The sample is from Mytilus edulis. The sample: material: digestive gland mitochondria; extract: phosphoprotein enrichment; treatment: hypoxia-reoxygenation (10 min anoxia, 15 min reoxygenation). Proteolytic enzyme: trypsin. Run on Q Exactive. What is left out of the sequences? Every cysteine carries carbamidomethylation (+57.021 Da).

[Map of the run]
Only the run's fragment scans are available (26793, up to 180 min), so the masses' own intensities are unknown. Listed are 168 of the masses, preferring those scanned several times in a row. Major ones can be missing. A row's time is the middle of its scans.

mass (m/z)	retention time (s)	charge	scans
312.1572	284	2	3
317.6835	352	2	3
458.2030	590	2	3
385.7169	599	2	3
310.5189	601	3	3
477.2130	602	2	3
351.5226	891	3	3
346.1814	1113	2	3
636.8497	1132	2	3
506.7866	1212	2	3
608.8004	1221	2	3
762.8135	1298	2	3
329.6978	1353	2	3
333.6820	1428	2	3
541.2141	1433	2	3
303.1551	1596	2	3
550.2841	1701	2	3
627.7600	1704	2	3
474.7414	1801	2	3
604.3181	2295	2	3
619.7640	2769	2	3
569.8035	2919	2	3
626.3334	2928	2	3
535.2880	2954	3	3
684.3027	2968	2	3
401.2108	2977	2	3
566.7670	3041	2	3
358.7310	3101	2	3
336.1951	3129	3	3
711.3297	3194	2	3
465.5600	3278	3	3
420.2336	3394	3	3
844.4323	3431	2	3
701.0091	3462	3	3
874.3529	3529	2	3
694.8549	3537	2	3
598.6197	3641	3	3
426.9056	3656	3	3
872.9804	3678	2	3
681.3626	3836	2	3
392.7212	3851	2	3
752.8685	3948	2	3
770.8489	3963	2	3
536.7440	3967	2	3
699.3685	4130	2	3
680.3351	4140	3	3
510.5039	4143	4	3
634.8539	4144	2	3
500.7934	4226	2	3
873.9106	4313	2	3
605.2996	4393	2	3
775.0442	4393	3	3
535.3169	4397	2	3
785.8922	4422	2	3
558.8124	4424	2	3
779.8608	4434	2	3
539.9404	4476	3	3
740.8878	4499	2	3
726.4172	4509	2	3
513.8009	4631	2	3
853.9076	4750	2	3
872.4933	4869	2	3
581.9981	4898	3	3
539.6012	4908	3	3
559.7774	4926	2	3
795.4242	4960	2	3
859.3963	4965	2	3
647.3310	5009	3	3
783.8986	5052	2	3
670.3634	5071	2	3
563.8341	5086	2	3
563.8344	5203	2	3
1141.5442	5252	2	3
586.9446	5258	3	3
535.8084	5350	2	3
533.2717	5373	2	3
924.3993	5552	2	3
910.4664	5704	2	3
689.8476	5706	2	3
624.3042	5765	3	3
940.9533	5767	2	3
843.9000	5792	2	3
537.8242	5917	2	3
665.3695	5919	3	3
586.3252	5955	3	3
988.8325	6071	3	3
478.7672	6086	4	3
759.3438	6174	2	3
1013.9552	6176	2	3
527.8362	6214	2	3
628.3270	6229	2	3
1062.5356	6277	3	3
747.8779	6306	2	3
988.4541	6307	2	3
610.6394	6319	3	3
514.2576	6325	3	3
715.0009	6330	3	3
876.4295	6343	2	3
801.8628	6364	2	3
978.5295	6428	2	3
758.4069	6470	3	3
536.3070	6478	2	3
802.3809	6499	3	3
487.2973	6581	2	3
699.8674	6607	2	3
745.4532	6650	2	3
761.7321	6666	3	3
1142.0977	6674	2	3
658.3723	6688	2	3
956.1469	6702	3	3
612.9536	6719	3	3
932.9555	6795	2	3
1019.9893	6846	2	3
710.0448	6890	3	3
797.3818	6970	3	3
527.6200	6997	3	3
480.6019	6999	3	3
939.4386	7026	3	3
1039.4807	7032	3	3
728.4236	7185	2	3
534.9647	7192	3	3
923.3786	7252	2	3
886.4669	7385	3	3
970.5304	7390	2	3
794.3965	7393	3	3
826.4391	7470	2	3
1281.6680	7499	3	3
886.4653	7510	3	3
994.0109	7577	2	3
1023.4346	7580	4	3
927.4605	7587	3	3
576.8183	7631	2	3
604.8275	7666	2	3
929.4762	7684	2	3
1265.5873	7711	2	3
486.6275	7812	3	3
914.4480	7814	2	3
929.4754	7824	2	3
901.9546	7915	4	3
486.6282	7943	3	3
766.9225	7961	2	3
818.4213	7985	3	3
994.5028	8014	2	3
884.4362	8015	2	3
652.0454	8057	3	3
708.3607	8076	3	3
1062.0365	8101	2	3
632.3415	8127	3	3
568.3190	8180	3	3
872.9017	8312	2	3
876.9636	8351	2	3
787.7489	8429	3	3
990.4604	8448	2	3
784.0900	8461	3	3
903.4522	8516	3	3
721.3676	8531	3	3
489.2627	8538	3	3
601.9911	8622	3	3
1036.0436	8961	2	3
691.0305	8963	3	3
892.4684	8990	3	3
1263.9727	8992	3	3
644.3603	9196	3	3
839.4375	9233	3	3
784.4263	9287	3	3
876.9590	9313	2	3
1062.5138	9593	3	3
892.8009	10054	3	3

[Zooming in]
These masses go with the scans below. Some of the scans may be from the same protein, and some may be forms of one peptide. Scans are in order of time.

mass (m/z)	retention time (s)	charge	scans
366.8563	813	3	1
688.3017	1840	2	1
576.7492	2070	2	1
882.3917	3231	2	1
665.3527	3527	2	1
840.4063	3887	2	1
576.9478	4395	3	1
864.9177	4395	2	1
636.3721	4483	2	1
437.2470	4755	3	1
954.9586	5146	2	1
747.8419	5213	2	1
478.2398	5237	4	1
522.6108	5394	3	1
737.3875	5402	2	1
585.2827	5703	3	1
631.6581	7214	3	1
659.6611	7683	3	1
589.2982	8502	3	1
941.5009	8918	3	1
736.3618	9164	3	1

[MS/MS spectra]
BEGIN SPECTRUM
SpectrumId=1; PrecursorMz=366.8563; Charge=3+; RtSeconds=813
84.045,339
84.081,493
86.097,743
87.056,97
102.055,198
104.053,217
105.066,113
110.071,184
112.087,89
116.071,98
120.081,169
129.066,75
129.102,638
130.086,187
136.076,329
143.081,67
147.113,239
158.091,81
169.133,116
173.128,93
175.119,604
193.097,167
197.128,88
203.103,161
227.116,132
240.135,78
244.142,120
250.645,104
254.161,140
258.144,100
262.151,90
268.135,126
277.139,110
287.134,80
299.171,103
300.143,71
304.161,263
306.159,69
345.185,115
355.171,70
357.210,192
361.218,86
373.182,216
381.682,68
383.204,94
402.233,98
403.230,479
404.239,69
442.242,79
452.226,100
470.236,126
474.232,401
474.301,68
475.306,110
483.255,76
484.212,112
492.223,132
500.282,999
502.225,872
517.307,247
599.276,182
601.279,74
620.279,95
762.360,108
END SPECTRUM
Explained peaks: 84.045 (imm. E-H2O), 102.055 (imm. E), 112.087 (imm. R-NH3), 158.091 (y1-NH3), 175.119 (y1), 227.116 (b2-NH3), 244.142 (b2), 250.645 (y4++), 287.134 (y2-NH3), 299.171 (y5++), 300.143 (b5++), 304.161 (y2), 345.185 (a3), 355.171 (b3-H2O), 373.182 (b3), 403.230 (y3), 474.232 (a4), 483.255 (y4-NH3), 484.212 (b4-H2O), 500.282 (y4), 502.225 (b4), 599.276 (b5)
Best hit: SREEPPVER
Match probability: 99%
Competing matches: none
From: non-specific serine/threonine protein kinase (MEDL_63589, A0A8S3VAQ7)

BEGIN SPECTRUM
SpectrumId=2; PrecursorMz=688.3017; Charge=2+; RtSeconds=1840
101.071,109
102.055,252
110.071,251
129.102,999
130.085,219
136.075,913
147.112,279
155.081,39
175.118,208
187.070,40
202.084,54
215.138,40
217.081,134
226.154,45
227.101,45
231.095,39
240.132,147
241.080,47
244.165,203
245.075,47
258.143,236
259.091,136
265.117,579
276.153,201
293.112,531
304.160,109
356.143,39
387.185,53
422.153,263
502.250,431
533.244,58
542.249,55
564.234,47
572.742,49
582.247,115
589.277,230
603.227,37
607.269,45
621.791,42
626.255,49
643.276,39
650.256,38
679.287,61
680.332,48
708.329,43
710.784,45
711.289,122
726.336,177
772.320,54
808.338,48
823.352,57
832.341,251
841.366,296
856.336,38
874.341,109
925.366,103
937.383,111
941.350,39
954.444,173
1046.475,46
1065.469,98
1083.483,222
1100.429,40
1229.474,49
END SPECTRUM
Explained peaks: 102.055 (imm. E), 110.071 (imm. H), 129.102 (y1-H2O), 130.085 (y1-NH3), 136.075 (imm. Y), 147.112 (y1), 227.101 (internal PE), 231.095 (internal EE-CO), 241.080 (internal EE-H2O), 258.143 (y2-H2O), 259.091 (internal EE), 265.117 (a2), 276.153 (y2), 293.112 (b2), 356.143 (internal PEE), 387.185 (y3-H2O), 422.153 (b3), 502.250 (y4), 533.244 (y9-H2O++), 542.249 (y9++), 589.277 (y5), 650.256 (b5), 679.287 (p-H2O++), 708.329 (y6-H2O), 726.336 (y6), 823.352 (y7-H2O), 841.366 (y7), 856.336 (b7-H2O), 874.341 (b7), 954.444 (y8), 1065.469 (y9-H2O), 1083.483 (y9), 1100.429 (b9), 1229.474 (b10)
Best hit: YEEIDHSPEEK
Match probability: 99%
Competing matches: none
From: Elongation factor Tu, mitochondrial (MEDL_8704, A0A8S3QDV1)

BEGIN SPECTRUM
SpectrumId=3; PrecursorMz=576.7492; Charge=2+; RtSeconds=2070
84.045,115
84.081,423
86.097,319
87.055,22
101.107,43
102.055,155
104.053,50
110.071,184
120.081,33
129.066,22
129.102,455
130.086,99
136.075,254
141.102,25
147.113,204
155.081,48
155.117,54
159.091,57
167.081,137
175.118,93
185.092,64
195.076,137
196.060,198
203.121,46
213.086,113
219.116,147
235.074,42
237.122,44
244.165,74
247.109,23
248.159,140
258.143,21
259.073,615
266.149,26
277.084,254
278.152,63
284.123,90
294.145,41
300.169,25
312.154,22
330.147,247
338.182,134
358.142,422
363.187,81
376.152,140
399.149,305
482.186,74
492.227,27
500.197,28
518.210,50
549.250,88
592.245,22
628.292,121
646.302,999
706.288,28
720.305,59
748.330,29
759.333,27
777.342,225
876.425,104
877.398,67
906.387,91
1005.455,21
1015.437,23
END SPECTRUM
Explained peaks: 84.045 (imm. E-H2O), 84.081 (imm. K-NH3), 101.107 (imm. K), 102.055 (a1), 104.053 (imm. M), 129.102 (y1-H2O), 130.086 (y1-NH3), 147.113 (y1), 155.081 (internal PG), 213.086 (b2-CH4SO), 219.116 (internal M[Oxidation]V-CO), 247.109 (internal M[Oxidation]V), 248.159 (y2), 259.073 (b2-H2O), 277.084 (b2), 284.123 (internal PGE), 312.154 (b3-CH4SO), 358.142 (b3-H2O), 363.187 (y3), 376.152 (b3), 399.149 (internal PGED), 492.227 (y4), 500.197 (internal PGEDT), 549.250 (y5), 628.292 (y6-H2O), 646.302 (y6), 759.333 (y7-H2O), 777.342 (y7)
Best hit: EM[Oxidation]VMPGEDTK
Match probability: 99%
Competing matches: none
From: Elongation factor Tu, mitochondrial (MEDL_8704, A0A8S3QDV1)

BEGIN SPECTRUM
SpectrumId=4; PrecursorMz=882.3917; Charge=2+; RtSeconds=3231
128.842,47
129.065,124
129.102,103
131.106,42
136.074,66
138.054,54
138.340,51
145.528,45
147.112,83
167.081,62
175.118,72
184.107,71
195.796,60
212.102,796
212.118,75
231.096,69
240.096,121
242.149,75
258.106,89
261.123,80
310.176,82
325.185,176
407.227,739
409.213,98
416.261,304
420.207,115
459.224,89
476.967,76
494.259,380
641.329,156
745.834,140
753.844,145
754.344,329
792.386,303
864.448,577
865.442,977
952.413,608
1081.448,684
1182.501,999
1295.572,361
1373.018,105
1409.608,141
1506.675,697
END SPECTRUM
Explained peaks: 175.118 (y1), 184.107 (internal PN-CO), 212.102 (internal PN), 231.096 (internal TE), 240.096 (b2-H2O), 242.149 (internal IQ), 258.106 (b2), 325.185 (internal PNL), 416.261 (y3), 753.844 (y13++), 792.386 (y7), 952.413 (y8), 1081.448 (y9), 1182.501 (y10), 1295.572 (y11), 1409.608 (y12), 1506.675 (y13)
Best hit: EQPNLTECSSSDIQR
Match probability: 90%
Competing matches: none
From: Latrophilin-like protein LAT-2 (MEDL_17209, A0A8S3R4M2)

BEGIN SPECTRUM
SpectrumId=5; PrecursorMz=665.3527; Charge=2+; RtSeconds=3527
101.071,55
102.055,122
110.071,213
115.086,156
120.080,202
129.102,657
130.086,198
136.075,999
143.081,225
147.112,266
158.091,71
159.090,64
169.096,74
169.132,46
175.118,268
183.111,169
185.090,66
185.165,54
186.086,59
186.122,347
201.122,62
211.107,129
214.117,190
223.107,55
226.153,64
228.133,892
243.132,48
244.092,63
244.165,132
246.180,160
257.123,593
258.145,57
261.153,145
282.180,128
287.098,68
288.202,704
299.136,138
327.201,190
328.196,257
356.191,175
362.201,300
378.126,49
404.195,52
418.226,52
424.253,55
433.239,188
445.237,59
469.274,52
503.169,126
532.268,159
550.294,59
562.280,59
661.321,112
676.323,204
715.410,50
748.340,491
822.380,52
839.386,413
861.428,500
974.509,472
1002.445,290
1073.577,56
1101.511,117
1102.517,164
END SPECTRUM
Explained peaks: 102.055 (imm. E), 115.086 (a2), 129.102 (y1-H2O), 130.086 (y1-NH3), 143.081 (b2), 147.112 (y1), 246.180 (y2), 257.123 (b3), 287.098 (internal NGD), 328.196 (a4), 356.191 (b4), 418.226 (y4), 469.274 (b5), 532.268 (y5), 748.340 (y7), 861.428 (y8), 974.509 (y9), 1073.577 (y10)
Best hit: AANVLLSENGDVK
Match probability: 99%
Competing matches: none
From: non-specific serine/threonine protein kinase (MEDL_63589, A0A8S3VAQ7)
Probable second peptide in the scan: INVYYNEATGGK [z=2] - 228.133 (b2), 261.153 (y3), 327.201 (b3), 362.201 (y4), 433.239 (y5), 562.280 (y6), 676.323 (y7), 839.386 (y8), 1002.445 (y9), 1101.511 (y10)

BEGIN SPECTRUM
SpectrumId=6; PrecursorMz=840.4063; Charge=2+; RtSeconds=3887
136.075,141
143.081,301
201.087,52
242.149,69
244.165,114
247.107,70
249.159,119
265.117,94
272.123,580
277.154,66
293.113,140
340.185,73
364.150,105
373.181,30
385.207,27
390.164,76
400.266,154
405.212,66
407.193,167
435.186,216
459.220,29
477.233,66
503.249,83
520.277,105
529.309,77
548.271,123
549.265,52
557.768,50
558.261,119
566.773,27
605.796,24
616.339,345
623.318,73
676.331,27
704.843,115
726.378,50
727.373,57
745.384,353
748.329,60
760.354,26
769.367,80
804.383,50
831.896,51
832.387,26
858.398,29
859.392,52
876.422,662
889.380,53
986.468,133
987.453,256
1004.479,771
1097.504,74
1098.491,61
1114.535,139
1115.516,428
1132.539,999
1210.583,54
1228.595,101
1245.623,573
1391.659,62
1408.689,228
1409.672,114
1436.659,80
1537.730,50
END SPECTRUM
Explained peaks: no assignments
Best hit: unidentified

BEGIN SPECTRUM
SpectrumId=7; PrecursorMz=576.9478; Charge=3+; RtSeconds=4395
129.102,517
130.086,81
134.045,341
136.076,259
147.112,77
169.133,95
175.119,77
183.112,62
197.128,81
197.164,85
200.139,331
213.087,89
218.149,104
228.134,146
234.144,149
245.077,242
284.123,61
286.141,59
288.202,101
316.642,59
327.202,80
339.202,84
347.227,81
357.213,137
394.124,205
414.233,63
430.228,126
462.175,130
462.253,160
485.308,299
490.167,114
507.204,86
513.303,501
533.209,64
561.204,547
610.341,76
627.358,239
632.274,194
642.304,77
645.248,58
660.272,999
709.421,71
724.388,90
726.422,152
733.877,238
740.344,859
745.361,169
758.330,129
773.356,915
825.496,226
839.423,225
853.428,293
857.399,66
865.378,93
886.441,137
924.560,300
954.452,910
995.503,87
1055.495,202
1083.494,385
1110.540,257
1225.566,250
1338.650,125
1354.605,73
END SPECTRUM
Explained peaks: 134.045 (y1), 245.077 (y2-H2O), 339.202 (b3-H2O), 357.213 (b3), 414.233 (b4), 485.308 (a5), 513.303 (b5), 610.341 (b11-NH3++), 709.421 (b7), 733.877 (b13++), 1354.605 (y12-H2O)
Best hit: KLDGVPVIREEDDED
Match probability: 90%
Competing matches: none
From: Dynein axonemal light chain 1 (MEDL_41695, A0A8S3TEB5)

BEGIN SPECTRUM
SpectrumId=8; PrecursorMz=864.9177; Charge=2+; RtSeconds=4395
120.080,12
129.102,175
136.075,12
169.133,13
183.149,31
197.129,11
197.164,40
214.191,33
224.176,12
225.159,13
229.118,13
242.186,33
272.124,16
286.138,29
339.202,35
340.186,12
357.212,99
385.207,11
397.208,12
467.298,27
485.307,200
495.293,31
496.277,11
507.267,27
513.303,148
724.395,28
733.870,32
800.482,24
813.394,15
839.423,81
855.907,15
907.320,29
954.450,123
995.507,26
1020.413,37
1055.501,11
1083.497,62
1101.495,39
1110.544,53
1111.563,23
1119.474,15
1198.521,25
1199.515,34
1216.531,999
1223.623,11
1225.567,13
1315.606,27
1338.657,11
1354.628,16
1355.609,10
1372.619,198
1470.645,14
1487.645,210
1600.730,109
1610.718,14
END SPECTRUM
Same neutral mass as scan 7, at another charge and at about the same time. Shared peaks include scan 7's b3, b5 and b13++.
Explained peaks: 169.133 (internal VP-CO), 197.129 (internal VP), 214.191 (a2), 224.176 (b2-H2O), 225.159 (b2-NH3), 229.118 (internal LD), 242.186 (b2), 272.124 (internal DGV), 286.138 (internal LDG), 339.202 (b3-H2O), 340.186 (b3-NH3), 357.212 (b3), 385.207 (internal LDGV), 397.208 (b4-NH3), 485.307 (a5), 495.293 (b5-H2O), 496.277 (b5-NH3), 513.303 (b5), 724.395 (internal PVIREE), 733.870 (b13++), 855.907 (p-H2O++), 907.320 (y7), 1020.413 (y8), 1119.474 (y9), 1198.521 (y10-H2O), 1199.515 (y10-NH3), 1216.531 (y10), 1315.606 (y11), 1355.609 (y12-NH3), 1372.619 (y12), 1487.645 (y13), 1600.730 (y14)
Best hit: KLDGVPVIREEDDED
Match probability: 99%
Competing matches: none
From: Dynein axonemal light chain 1 (MEDL_41695, A0A8S3TEB5)

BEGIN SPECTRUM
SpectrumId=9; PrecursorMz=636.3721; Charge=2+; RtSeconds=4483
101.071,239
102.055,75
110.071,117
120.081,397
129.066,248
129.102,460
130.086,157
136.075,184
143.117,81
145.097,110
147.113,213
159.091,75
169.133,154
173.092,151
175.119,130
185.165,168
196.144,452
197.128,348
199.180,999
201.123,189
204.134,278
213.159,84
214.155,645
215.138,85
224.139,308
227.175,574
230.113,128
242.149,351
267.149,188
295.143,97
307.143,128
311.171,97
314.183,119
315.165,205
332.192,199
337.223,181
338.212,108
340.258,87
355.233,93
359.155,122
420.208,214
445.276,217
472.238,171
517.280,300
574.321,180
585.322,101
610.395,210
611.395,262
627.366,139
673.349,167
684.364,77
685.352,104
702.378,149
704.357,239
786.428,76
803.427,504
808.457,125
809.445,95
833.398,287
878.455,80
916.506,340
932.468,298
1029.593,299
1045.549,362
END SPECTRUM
Explained peaks: no assignments
Best hit: unknown

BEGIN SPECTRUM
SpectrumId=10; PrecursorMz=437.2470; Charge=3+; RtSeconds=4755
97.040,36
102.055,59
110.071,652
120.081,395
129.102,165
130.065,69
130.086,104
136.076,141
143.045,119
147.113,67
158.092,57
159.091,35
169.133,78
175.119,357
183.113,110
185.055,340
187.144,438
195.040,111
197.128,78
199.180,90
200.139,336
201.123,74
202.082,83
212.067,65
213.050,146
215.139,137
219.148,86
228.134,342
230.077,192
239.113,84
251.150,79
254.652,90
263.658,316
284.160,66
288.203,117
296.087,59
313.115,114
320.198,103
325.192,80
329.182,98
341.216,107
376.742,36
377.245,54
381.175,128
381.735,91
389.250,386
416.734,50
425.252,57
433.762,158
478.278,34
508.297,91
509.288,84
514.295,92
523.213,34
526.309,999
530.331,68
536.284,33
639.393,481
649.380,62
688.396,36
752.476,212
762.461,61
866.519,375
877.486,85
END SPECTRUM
Explained peaks: 110.071 (imm. H), 158.092 (y1-NH3), 175.119 (y1), 187.144 (internal TI-CO), 197.128 (internal TI-H2O), 200.139 (internal IN-CO), 202.082 (a2), 212.067 (b2-H2O), 213.050 (b2-NH3), 215.139 (internal TI), 228.134 (internal IN), 230.077 (b2), 239.113 (internal HT), 251.150 (internal IH), 254.652 (y4-H2O++), 263.658 (y4++), 288.203 (y2), 313.115 (b3-H2O), 320.198 (y5++), 329.182 (internal NTI), 341.216 (internal INL), 376.742 (y6++), 389.250 (y3), 425.252 (y7-NH3++), 433.762 (y7++), 478.278 (internal NLIH), 508.297 (y4-H2O), 509.288 (y4-NH3), 526.309 (y4), 639.393 (y5), 752.476 (y6), 866.519 (y7)
Best hit: DNTINLIHTLR
Match probability: 99%
Competing matches: none
From: Arp2/3 complex 34 kDa subunit (MEDL_25408, A0A8S3RYD9)

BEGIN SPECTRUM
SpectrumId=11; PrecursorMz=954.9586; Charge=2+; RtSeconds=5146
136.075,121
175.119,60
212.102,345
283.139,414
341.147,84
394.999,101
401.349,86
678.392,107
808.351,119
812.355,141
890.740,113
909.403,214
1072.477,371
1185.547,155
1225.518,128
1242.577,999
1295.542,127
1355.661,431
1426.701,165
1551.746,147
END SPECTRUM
Explained peaks: no assignments
Best hit: none found

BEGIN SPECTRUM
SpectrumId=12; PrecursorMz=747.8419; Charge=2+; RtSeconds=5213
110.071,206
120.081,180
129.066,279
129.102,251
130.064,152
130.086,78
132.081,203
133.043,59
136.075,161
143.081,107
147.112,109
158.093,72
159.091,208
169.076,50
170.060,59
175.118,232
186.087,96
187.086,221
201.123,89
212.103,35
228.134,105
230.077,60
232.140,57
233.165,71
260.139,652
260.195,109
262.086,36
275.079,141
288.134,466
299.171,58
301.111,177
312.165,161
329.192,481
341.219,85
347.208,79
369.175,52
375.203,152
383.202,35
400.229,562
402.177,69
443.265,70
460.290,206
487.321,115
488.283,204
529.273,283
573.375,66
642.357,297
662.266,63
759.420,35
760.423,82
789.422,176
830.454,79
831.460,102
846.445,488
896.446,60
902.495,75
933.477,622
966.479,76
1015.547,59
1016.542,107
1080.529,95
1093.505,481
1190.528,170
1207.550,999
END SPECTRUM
Explained peaks: 120.081 (imm. F), 133.043 (imm. C(cam)), 158.093 (y1-NH3), 159.091 (imm. W), 175.118 (y1), 232.140 (y2), 260.139 (a2), 275.079 (internal NC), 288.134 (b2), 312.165 (y3-NH3), 329.192 (y3), 383.202 (y4-NH3), 400.229 (y4), 402.177 (b3), 529.273 (y5), 642.357 (y6), 789.422 (y7), 846.445 (y8), 933.477 (y9), 1093.505 (y10), 1190.528 (y11-NH3), 1207.550 (y11)
Best hit: TWNCSGFLEAPGR
Match probability: 99%
Competing matches: none
From: Elongation factor Tu, mitochondrial (MEDL_8704, A0A8S3QDV1)

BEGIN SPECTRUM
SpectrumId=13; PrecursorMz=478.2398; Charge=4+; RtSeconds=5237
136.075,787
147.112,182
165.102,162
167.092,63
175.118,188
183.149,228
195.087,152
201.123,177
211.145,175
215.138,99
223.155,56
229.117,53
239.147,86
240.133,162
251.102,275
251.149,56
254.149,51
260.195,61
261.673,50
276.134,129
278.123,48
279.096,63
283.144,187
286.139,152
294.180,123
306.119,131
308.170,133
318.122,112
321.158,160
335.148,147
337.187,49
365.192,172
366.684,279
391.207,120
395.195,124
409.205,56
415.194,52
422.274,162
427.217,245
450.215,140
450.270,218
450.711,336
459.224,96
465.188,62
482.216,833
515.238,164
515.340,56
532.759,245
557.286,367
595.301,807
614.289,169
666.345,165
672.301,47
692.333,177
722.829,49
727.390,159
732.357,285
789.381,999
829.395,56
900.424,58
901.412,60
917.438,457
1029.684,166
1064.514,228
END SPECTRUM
Explained peaks: 136.075 (imm. Y), 167.092 (internal GH-CO), 175.118 (y1), 183.149 (internal PL-CO), 195.087 (internal GH), 211.145 (internal PL), 215.138 (internal LT), 223.155 (internal HI-CO), 239.147 (b2-H2O), 240.133 (b2-NH3), 251.102 (internal DY-CO), 251.149 (internal HI), 276.134 (internal FQ), 279.096 (internal DY), 308.170 (internal GHI), 318.122 (y2-NH3), 335.148 (y2), 337.187 (b3-NH3), 366.684 (y5++), 395.195 (y6++), 427.217 (internal PLTD), 450.270 (b4-NH3), 450.711 (y7-NH3++), 459.224 (y7++), 465.188 (y3-NH3), 482.216 (y3), 532.759 (y8++), 595.301 (y4), 614.289 (y9++), 666.345 (b6-NH3), 732.357 (y5), 789.381 (y6), 917.438 (y7), 1064.514 (y8)
Best hit: QKPLTDYFQGHIFCR
Match probability: 99%
Competing matches: none
From: Elongation factor Tu, mitochondrial (MEDL_8704, A0A8S3QDV1)

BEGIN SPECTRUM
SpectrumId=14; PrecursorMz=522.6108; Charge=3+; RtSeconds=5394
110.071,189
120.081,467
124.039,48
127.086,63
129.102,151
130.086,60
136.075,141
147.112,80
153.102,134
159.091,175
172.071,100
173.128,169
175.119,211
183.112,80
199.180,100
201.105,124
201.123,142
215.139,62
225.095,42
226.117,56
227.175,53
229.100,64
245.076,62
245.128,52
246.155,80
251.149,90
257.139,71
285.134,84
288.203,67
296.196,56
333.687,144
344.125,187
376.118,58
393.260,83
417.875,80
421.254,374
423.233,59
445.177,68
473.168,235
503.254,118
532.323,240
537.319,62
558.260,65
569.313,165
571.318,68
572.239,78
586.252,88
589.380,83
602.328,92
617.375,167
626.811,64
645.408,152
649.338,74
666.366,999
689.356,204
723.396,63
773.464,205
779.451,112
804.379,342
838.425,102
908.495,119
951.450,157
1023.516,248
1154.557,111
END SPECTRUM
Explained peaks: 110.071 (imm. H), 173.128 (a2), 175.119 (y1), 183.112 (b2-H2O), 201.123 (b2), 288.203 (y2), 296.196 (b3-H2O), 333.687 (y6++), 344.125 (internal PMD), 376.118 (internal MDE), 417.875 (y11+++), 473.168 (internal PMDE), 503.254 (y9-H2O++), 569.313 (y5), 586.252 (internal PMDEL), 649.338 (y6-NH3), 666.366 (y6), 779.451 (y7), 908.495 (y8), 1023.516 (y9), 1154.557 (y10)
Best hit: ISLPMDELPGSHIR selected as M+1
Match probability: 99%
Competing matches: none
From: DOCK3 (MEDL_32974, A0A8S3SFP6)

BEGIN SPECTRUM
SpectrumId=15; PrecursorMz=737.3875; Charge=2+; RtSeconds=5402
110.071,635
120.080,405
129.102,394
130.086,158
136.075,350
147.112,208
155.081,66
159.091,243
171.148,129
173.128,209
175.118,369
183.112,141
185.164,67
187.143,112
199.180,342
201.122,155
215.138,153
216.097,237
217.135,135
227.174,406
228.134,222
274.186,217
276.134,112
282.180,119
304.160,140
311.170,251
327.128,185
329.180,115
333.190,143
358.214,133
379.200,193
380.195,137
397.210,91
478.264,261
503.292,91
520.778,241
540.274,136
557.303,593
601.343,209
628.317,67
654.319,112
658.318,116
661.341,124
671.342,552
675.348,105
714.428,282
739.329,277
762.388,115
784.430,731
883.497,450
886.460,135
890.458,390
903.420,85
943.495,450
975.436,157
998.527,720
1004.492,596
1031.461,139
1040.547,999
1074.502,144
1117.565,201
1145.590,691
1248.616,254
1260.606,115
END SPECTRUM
Explained peaks: 120.080 (imm. F), 173.128 (a2), 175.118 (y1), 183.112 (b2-H2O), 201.122 (b2), 274.186 (y2), 311.170 (b3-H2O), 329.180 (b3), 540.274 (y5-NH3), 557.303 (y5), 628.317 (y11-H2O++), 654.319 (y6-NH3), 671.342 (y6), 784.430 (y7), 883.497 (y8), 998.527 (y9), 1145.590 (y10)
Best hit: LSQFDVINPGEVR
Match probability: 99%
Competing matches: none
From: DOCK3 (MEDL_32974, A0A8S3SFP6)
Probable second peptide in the scan: VGINYQPPTTVPGGDLAQVQR [z=3] - 601.343 (y5), 675.348 (b6), 714.428 (y6), 943.495 (y9), 1040.547 (y10)

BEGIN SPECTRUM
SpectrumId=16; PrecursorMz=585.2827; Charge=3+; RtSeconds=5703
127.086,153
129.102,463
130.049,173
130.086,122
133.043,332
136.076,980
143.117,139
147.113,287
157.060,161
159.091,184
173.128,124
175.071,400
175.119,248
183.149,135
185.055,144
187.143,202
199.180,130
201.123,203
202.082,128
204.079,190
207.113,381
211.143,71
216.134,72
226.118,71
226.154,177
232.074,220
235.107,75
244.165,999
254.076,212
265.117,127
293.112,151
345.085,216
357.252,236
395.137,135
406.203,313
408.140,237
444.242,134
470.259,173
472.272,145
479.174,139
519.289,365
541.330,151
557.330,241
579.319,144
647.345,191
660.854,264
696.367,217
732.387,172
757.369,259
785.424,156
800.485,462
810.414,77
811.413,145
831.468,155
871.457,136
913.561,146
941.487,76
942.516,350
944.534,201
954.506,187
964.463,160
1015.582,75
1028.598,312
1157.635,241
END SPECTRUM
Explained peaks: 129.102 (y1-H2O), 130.086 (y1-NH3), 133.043 (imm. C(cam)), 136.076 (imm. Y), 147.113 (y1), 175.071 (a2), 185.055 (b2-H2O), 226.154 (y2-H2O), 244.165 (y2), 345.085 (b3-H2O), 357.252 (y3), 395.137 (internal CAY), 408.140 (internal YED), 444.242 (internal DISK), 472.272 (y4), 479.174 (internal AYED), 579.319 (y10++), 660.854 (y11++), 696.367 (y12++), 800.485 (y7), 913.561 (y8), 1028.598 (y9), 1157.635 (y10)
Best hit: DSCAYEDISKLDLPK
Match probability: 99%
Competing matches: none
From: Large ribosomal subunit protein mL50 (MEDL_2182, A0A8S3PTT0)

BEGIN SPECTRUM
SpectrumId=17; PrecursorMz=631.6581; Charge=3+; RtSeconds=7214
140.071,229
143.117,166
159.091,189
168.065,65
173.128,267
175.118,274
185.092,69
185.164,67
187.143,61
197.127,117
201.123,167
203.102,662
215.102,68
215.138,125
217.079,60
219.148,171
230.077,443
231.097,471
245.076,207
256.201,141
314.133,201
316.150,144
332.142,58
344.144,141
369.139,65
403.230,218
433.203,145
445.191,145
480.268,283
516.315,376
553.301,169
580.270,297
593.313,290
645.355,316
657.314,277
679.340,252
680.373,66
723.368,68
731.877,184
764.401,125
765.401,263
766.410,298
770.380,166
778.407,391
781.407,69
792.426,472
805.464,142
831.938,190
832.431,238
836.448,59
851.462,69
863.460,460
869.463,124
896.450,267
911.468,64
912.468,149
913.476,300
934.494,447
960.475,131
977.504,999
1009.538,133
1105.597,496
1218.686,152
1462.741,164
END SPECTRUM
Explained peaks: 173.128 (internal TV-CO), 175.118 (y1), 201.123 (internal TV), 203.102 (a2), 215.102 (internal VD), 217.079 (internal DE-CO), 231.097 (b2), 245.076 (internal DE), 314.133 (b3-H2O), 316.150 (internal TVD), 332.142 (b3), 344.144 (internal VDE), 403.230 (y3), 445.191 (internal ETVD), 516.315 (y4), 553.301 (y9++), 645.355 (y5), 723.368 (y12-NH3++), 731.877 (y12++), 781.407 (y13++), 792.426 (y6), 831.938 (y14++), 863.460 (y7), 896.450 (y15++), 960.475 (y8-NH3), 977.504 (y8), 1105.597 (y9), 1218.686 (y10), 1462.741 (y12)
Best hit: TETVDELKNAFELVER
Match probability: 99%
Competing matches: none
From: non-specific serine/threonine protein kinase (MEDL_63589, A0A8S3VAQ7)
Probable second peptide in the scan: DNVGVVVFGNDK [z=2] - 230.077 (b2), 433.203 (y4), 580.270 (y5), 679.340 (y6), 778.407 (y7), 934.494 (y9)

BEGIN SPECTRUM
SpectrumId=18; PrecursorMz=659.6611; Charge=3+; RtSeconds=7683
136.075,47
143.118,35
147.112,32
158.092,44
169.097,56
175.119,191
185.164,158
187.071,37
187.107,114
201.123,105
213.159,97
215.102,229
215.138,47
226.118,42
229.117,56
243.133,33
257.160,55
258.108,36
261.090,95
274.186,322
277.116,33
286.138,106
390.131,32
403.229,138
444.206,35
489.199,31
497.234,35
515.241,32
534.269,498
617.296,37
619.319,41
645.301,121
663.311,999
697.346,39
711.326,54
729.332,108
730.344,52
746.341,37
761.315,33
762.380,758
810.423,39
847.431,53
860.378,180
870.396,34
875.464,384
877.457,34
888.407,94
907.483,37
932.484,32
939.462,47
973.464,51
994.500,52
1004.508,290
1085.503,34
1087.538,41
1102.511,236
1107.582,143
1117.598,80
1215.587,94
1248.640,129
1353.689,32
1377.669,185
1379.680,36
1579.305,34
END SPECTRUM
Explained peaks: 158.092 (y1-NH3), 175.119 (y1), 185.164 (internal LV-CO), 187.071 (internal DA), 187.107 (a2), 201.123 (internal VE-CO), 213.159 (internal LV), 215.102 (b2), 215.138 (internal LE-CO), 229.117 (internal VE), 243.133 (internal LE), 257.160 (y2-NH3), 258.108 (internal DAA), 261.090 (internal EM), 274.186 (y2), 286.138 (b3), 390.131 (internal EME), 403.229 (y3), 444.206 (internal ADKE), 489.199 (internal VEME), 534.269 (y4), 645.301 (y5-H2O), 663.311 (y5), 711.326 (b7-H2O), 729.332 (b7), 762.380 (y6), 860.378 (b8), 875.464 (y7), 939.462 (y16++), 973.464 (b9), 1004.508 (y8), 1102.511 (b10), 1117.598 (y9), 1215.587 (b11), 1248.640 (y10), 1377.669 (y11)
Best hit: VDAADKEMLELVEMEVR
Match probability: 99%
Competing matches: none
From: Elongation factor Tu, mitochondrial (MEDL_8704, A0A8S3QDV1)

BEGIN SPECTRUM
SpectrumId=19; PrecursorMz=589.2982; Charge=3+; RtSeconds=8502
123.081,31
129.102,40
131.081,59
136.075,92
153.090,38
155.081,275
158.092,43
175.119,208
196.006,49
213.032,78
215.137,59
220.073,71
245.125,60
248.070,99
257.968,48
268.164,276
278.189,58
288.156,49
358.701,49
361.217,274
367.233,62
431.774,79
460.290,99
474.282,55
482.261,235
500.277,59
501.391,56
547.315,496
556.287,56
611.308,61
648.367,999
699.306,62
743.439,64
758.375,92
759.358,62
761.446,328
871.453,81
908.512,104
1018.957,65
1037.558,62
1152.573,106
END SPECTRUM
Explained peaks: 155.081 (internal PG), 158.092 (y1-NH3), 175.119 (y1), 215.137 (internal LT), 220.073 (a2), 245.125 (y2-NH3), 248.070 (b2), 268.164 (internal PGI), 288.156 (internal TSV), 361.217 (y3), 367.233 (internal PGIV), 460.290 (y4), 482.261 (internal PGIVD), 547.315 (y5), 648.367 (y6), 743.439 (y7-H2O), 761.446 (y7), 908.512 (y8), 1037.558 (y9), 1152.573 (y10)
Best hit: SCPGIVDEFLTSVVSR
Match probability: 99%
Competing matches: none
From: non-specific serine/threonine protein kinase (MEDL_63589, A0A8S3VAQ7)

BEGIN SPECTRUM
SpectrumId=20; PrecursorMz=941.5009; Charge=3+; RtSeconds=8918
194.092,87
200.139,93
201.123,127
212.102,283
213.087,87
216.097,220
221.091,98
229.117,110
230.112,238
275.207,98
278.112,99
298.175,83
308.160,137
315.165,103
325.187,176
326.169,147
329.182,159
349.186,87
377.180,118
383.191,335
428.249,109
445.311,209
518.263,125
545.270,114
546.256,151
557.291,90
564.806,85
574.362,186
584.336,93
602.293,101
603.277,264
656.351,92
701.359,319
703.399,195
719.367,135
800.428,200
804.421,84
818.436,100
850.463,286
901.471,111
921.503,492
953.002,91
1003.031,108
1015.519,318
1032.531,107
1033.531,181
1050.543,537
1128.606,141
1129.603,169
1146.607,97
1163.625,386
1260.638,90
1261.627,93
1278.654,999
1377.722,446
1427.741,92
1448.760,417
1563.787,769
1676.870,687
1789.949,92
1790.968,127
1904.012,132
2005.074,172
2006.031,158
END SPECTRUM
Explained peaks: 201.123 (internal VT), 212.102 (b2-H2O), 213.087 (b2-NH3), 216.097 (internal TN), 221.091 (internal GY), 229.117 (internal LD), 230.112 (b2), 275.207 (y2), 278.112 (internal GYG), 315.165 (internal VTN), 325.187 (b3-H2O), 326.169 (b3-NH3), 329.182 (internal TNI), 377.180 (internal GYGV), 383.191 (b4-NH3), 428.249 (internal VTNI), 445.311 (y4), 545.270 (b5-H2O), 546.256 (b5-NH3), 574.362 (y5), 602.293 (b6-H2O), 603.277 (b6-NH3), 701.359 (b7-H2O), 703.399 (y6), 719.367 (b7), 800.428 (b8-H2O), 818.436 (b8), 850.463 (y7), 901.471 (b9-H2O), 921.503 (y8), 1003.031 (y18++), 1015.519 (b10-H2O), 1032.531 (y9-H2O), 1033.531 (b10), 1050.543 (y9), 1128.606 (b11-H2O), 1129.603 (b11-H2O iso1), 1146.607 (b11), 1163.625 (y10), 1260.638 (y11-H2O), 1261.627 (y11-NH3), 1278.654 (y11), 1377.722 (y12), 1427.741 (b14-H2O), 1448.760 (y13), 1563.787 (y14), 1676.870 (y15), 1789.949 (y16), 1904.012 (y17)
Best hit: QTIGYGVVTNILDAVDIEAFEEGLKK
Match probability: 99%
Competing matches: none
From: Elongation factor Tu, mitochondrial (MEDL_8704, A0A8S3QDV1)

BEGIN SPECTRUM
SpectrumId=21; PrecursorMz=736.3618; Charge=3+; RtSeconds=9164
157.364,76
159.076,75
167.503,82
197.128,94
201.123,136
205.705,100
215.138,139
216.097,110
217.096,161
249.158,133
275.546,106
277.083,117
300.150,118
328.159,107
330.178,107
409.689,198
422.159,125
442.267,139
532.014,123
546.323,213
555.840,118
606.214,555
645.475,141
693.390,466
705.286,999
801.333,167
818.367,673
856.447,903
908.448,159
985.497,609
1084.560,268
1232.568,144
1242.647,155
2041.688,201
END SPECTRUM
Explained peaks: 159.076 (internal SA), 216.097 (internal TN), 277.083 (b2), 328.159 (internal NNV), 442.267 (y4-NH3), 546.323 (y5), 606.214 (b5), 693.390 (y6), 705.286 (b6), 801.333 (b7-NH3), 818.367 (b7), 856.447 (y7), 985.497 (y8), 1084.560 (y9), 1242.647 (y11)
Best hit: M[Oxidation]ETNNVIFSAVEYFSQALK
Match probability: 99%
Competing matches: none
From: DOCK3 (MEDL_32974, A0A8S3SFP6)

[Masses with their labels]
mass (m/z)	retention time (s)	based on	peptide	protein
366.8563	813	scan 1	SREEPPVER	non-specific serine/threonine protein kinase (A0A8S3VAQ7)
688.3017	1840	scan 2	YEEIDHSPEEK	Elongation factor Tu, mitochondrial (A0A8S3QDV1)
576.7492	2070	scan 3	EM[Oxidation]VMPGEDTK	Elongation factor Tu, mitochondrial (A0A8S3QDV1)
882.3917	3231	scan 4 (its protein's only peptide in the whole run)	EQPNLTECSSSDIQR	Latrophilin-like protein LAT-2 (A0A8S3R4M2) (rests on one peptide)
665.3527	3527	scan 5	AANVLLSENGDVK	non-specific serine/threonine protein kinase (A0A8S3VAQ7)
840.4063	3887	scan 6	unknown	-
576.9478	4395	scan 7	KLDGVPVIREEDDED	Dynein axonemal light chain 1 (A0A8S3TEB5)
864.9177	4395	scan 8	KLDGVPVIREEDDED	Dynein axonemal light chain 1 (A0A8S3TEB5)
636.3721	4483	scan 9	unknown	-
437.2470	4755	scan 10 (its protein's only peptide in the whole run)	DNTINLIHTLR	Arp2/3 complex 34 kDa subunit (A0A8S3RYD9) (rests on one peptide)
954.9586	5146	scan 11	unknown	-
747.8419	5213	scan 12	TWNCSGFLEAPGR	Elongation factor Tu, mitochondrial (A0A8S3QDV1)
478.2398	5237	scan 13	QKPLTDYFQGHIFCR	Elongation factor Tu, mitochondrial (A0A8S3QDV1)
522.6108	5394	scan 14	ISLPMDELPGSHIR selected as M+1	DOCK3 (A0A8S3SFP6)
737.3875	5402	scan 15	LSQFDVINPGEVR	DOCK3 (A0A8S3SFP6)
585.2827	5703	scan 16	DSCAYEDISKLDLPK	Large ribosomal subunit protein mL50 (A0A8S3PTT0)
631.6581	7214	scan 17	TETVDELKNAFELVER	non-specific serine/threonine protein kinase (A0A8S3VAQ7)
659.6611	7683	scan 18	VDAADKEMLELVEMEVR	Elongation factor Tu, mitochondrial (A0A8S3QDV1)
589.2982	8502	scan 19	SCPGIVDEFLTSVVSR	non-specific serine/threonine protein kinase (A0A8S3VAQ7)
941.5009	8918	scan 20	QTIGYGVVTNILDAVDIEAFEEGLKK	Elongation factor Tu, mitochondrial (A0A8S3QDV1)
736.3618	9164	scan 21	M[Oxidation]ETNNVIFSAVEYFSQALK	DOCK3 (A0A8S3SFP6)

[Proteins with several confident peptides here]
- Scans 1, 5, 17 and 19: 4 peptides of non-specific serine/threonine protein kinase (MEDL_63589, A0A8S3VAQ7). These scans cover residues 9-17, 152-164 and 531-562 of its 584 residues.
- Scans 2, 3, 12, 13, 18 and 20: 6 peptides of Elongation factor Tu, mitochondrial (MEDL_8704, A0A8S3QDV1). These scans cover residues 107-117, 198-214, 381-418 and 442-467 of its 481 residues.
- Scans 14, 15 and 21: 3 peptides of DOCK3 (MEDL_32974, A0A8S3SFP6). These scans cover residues 415-427, 499-512 and 1095-1113 of its 1170 residues.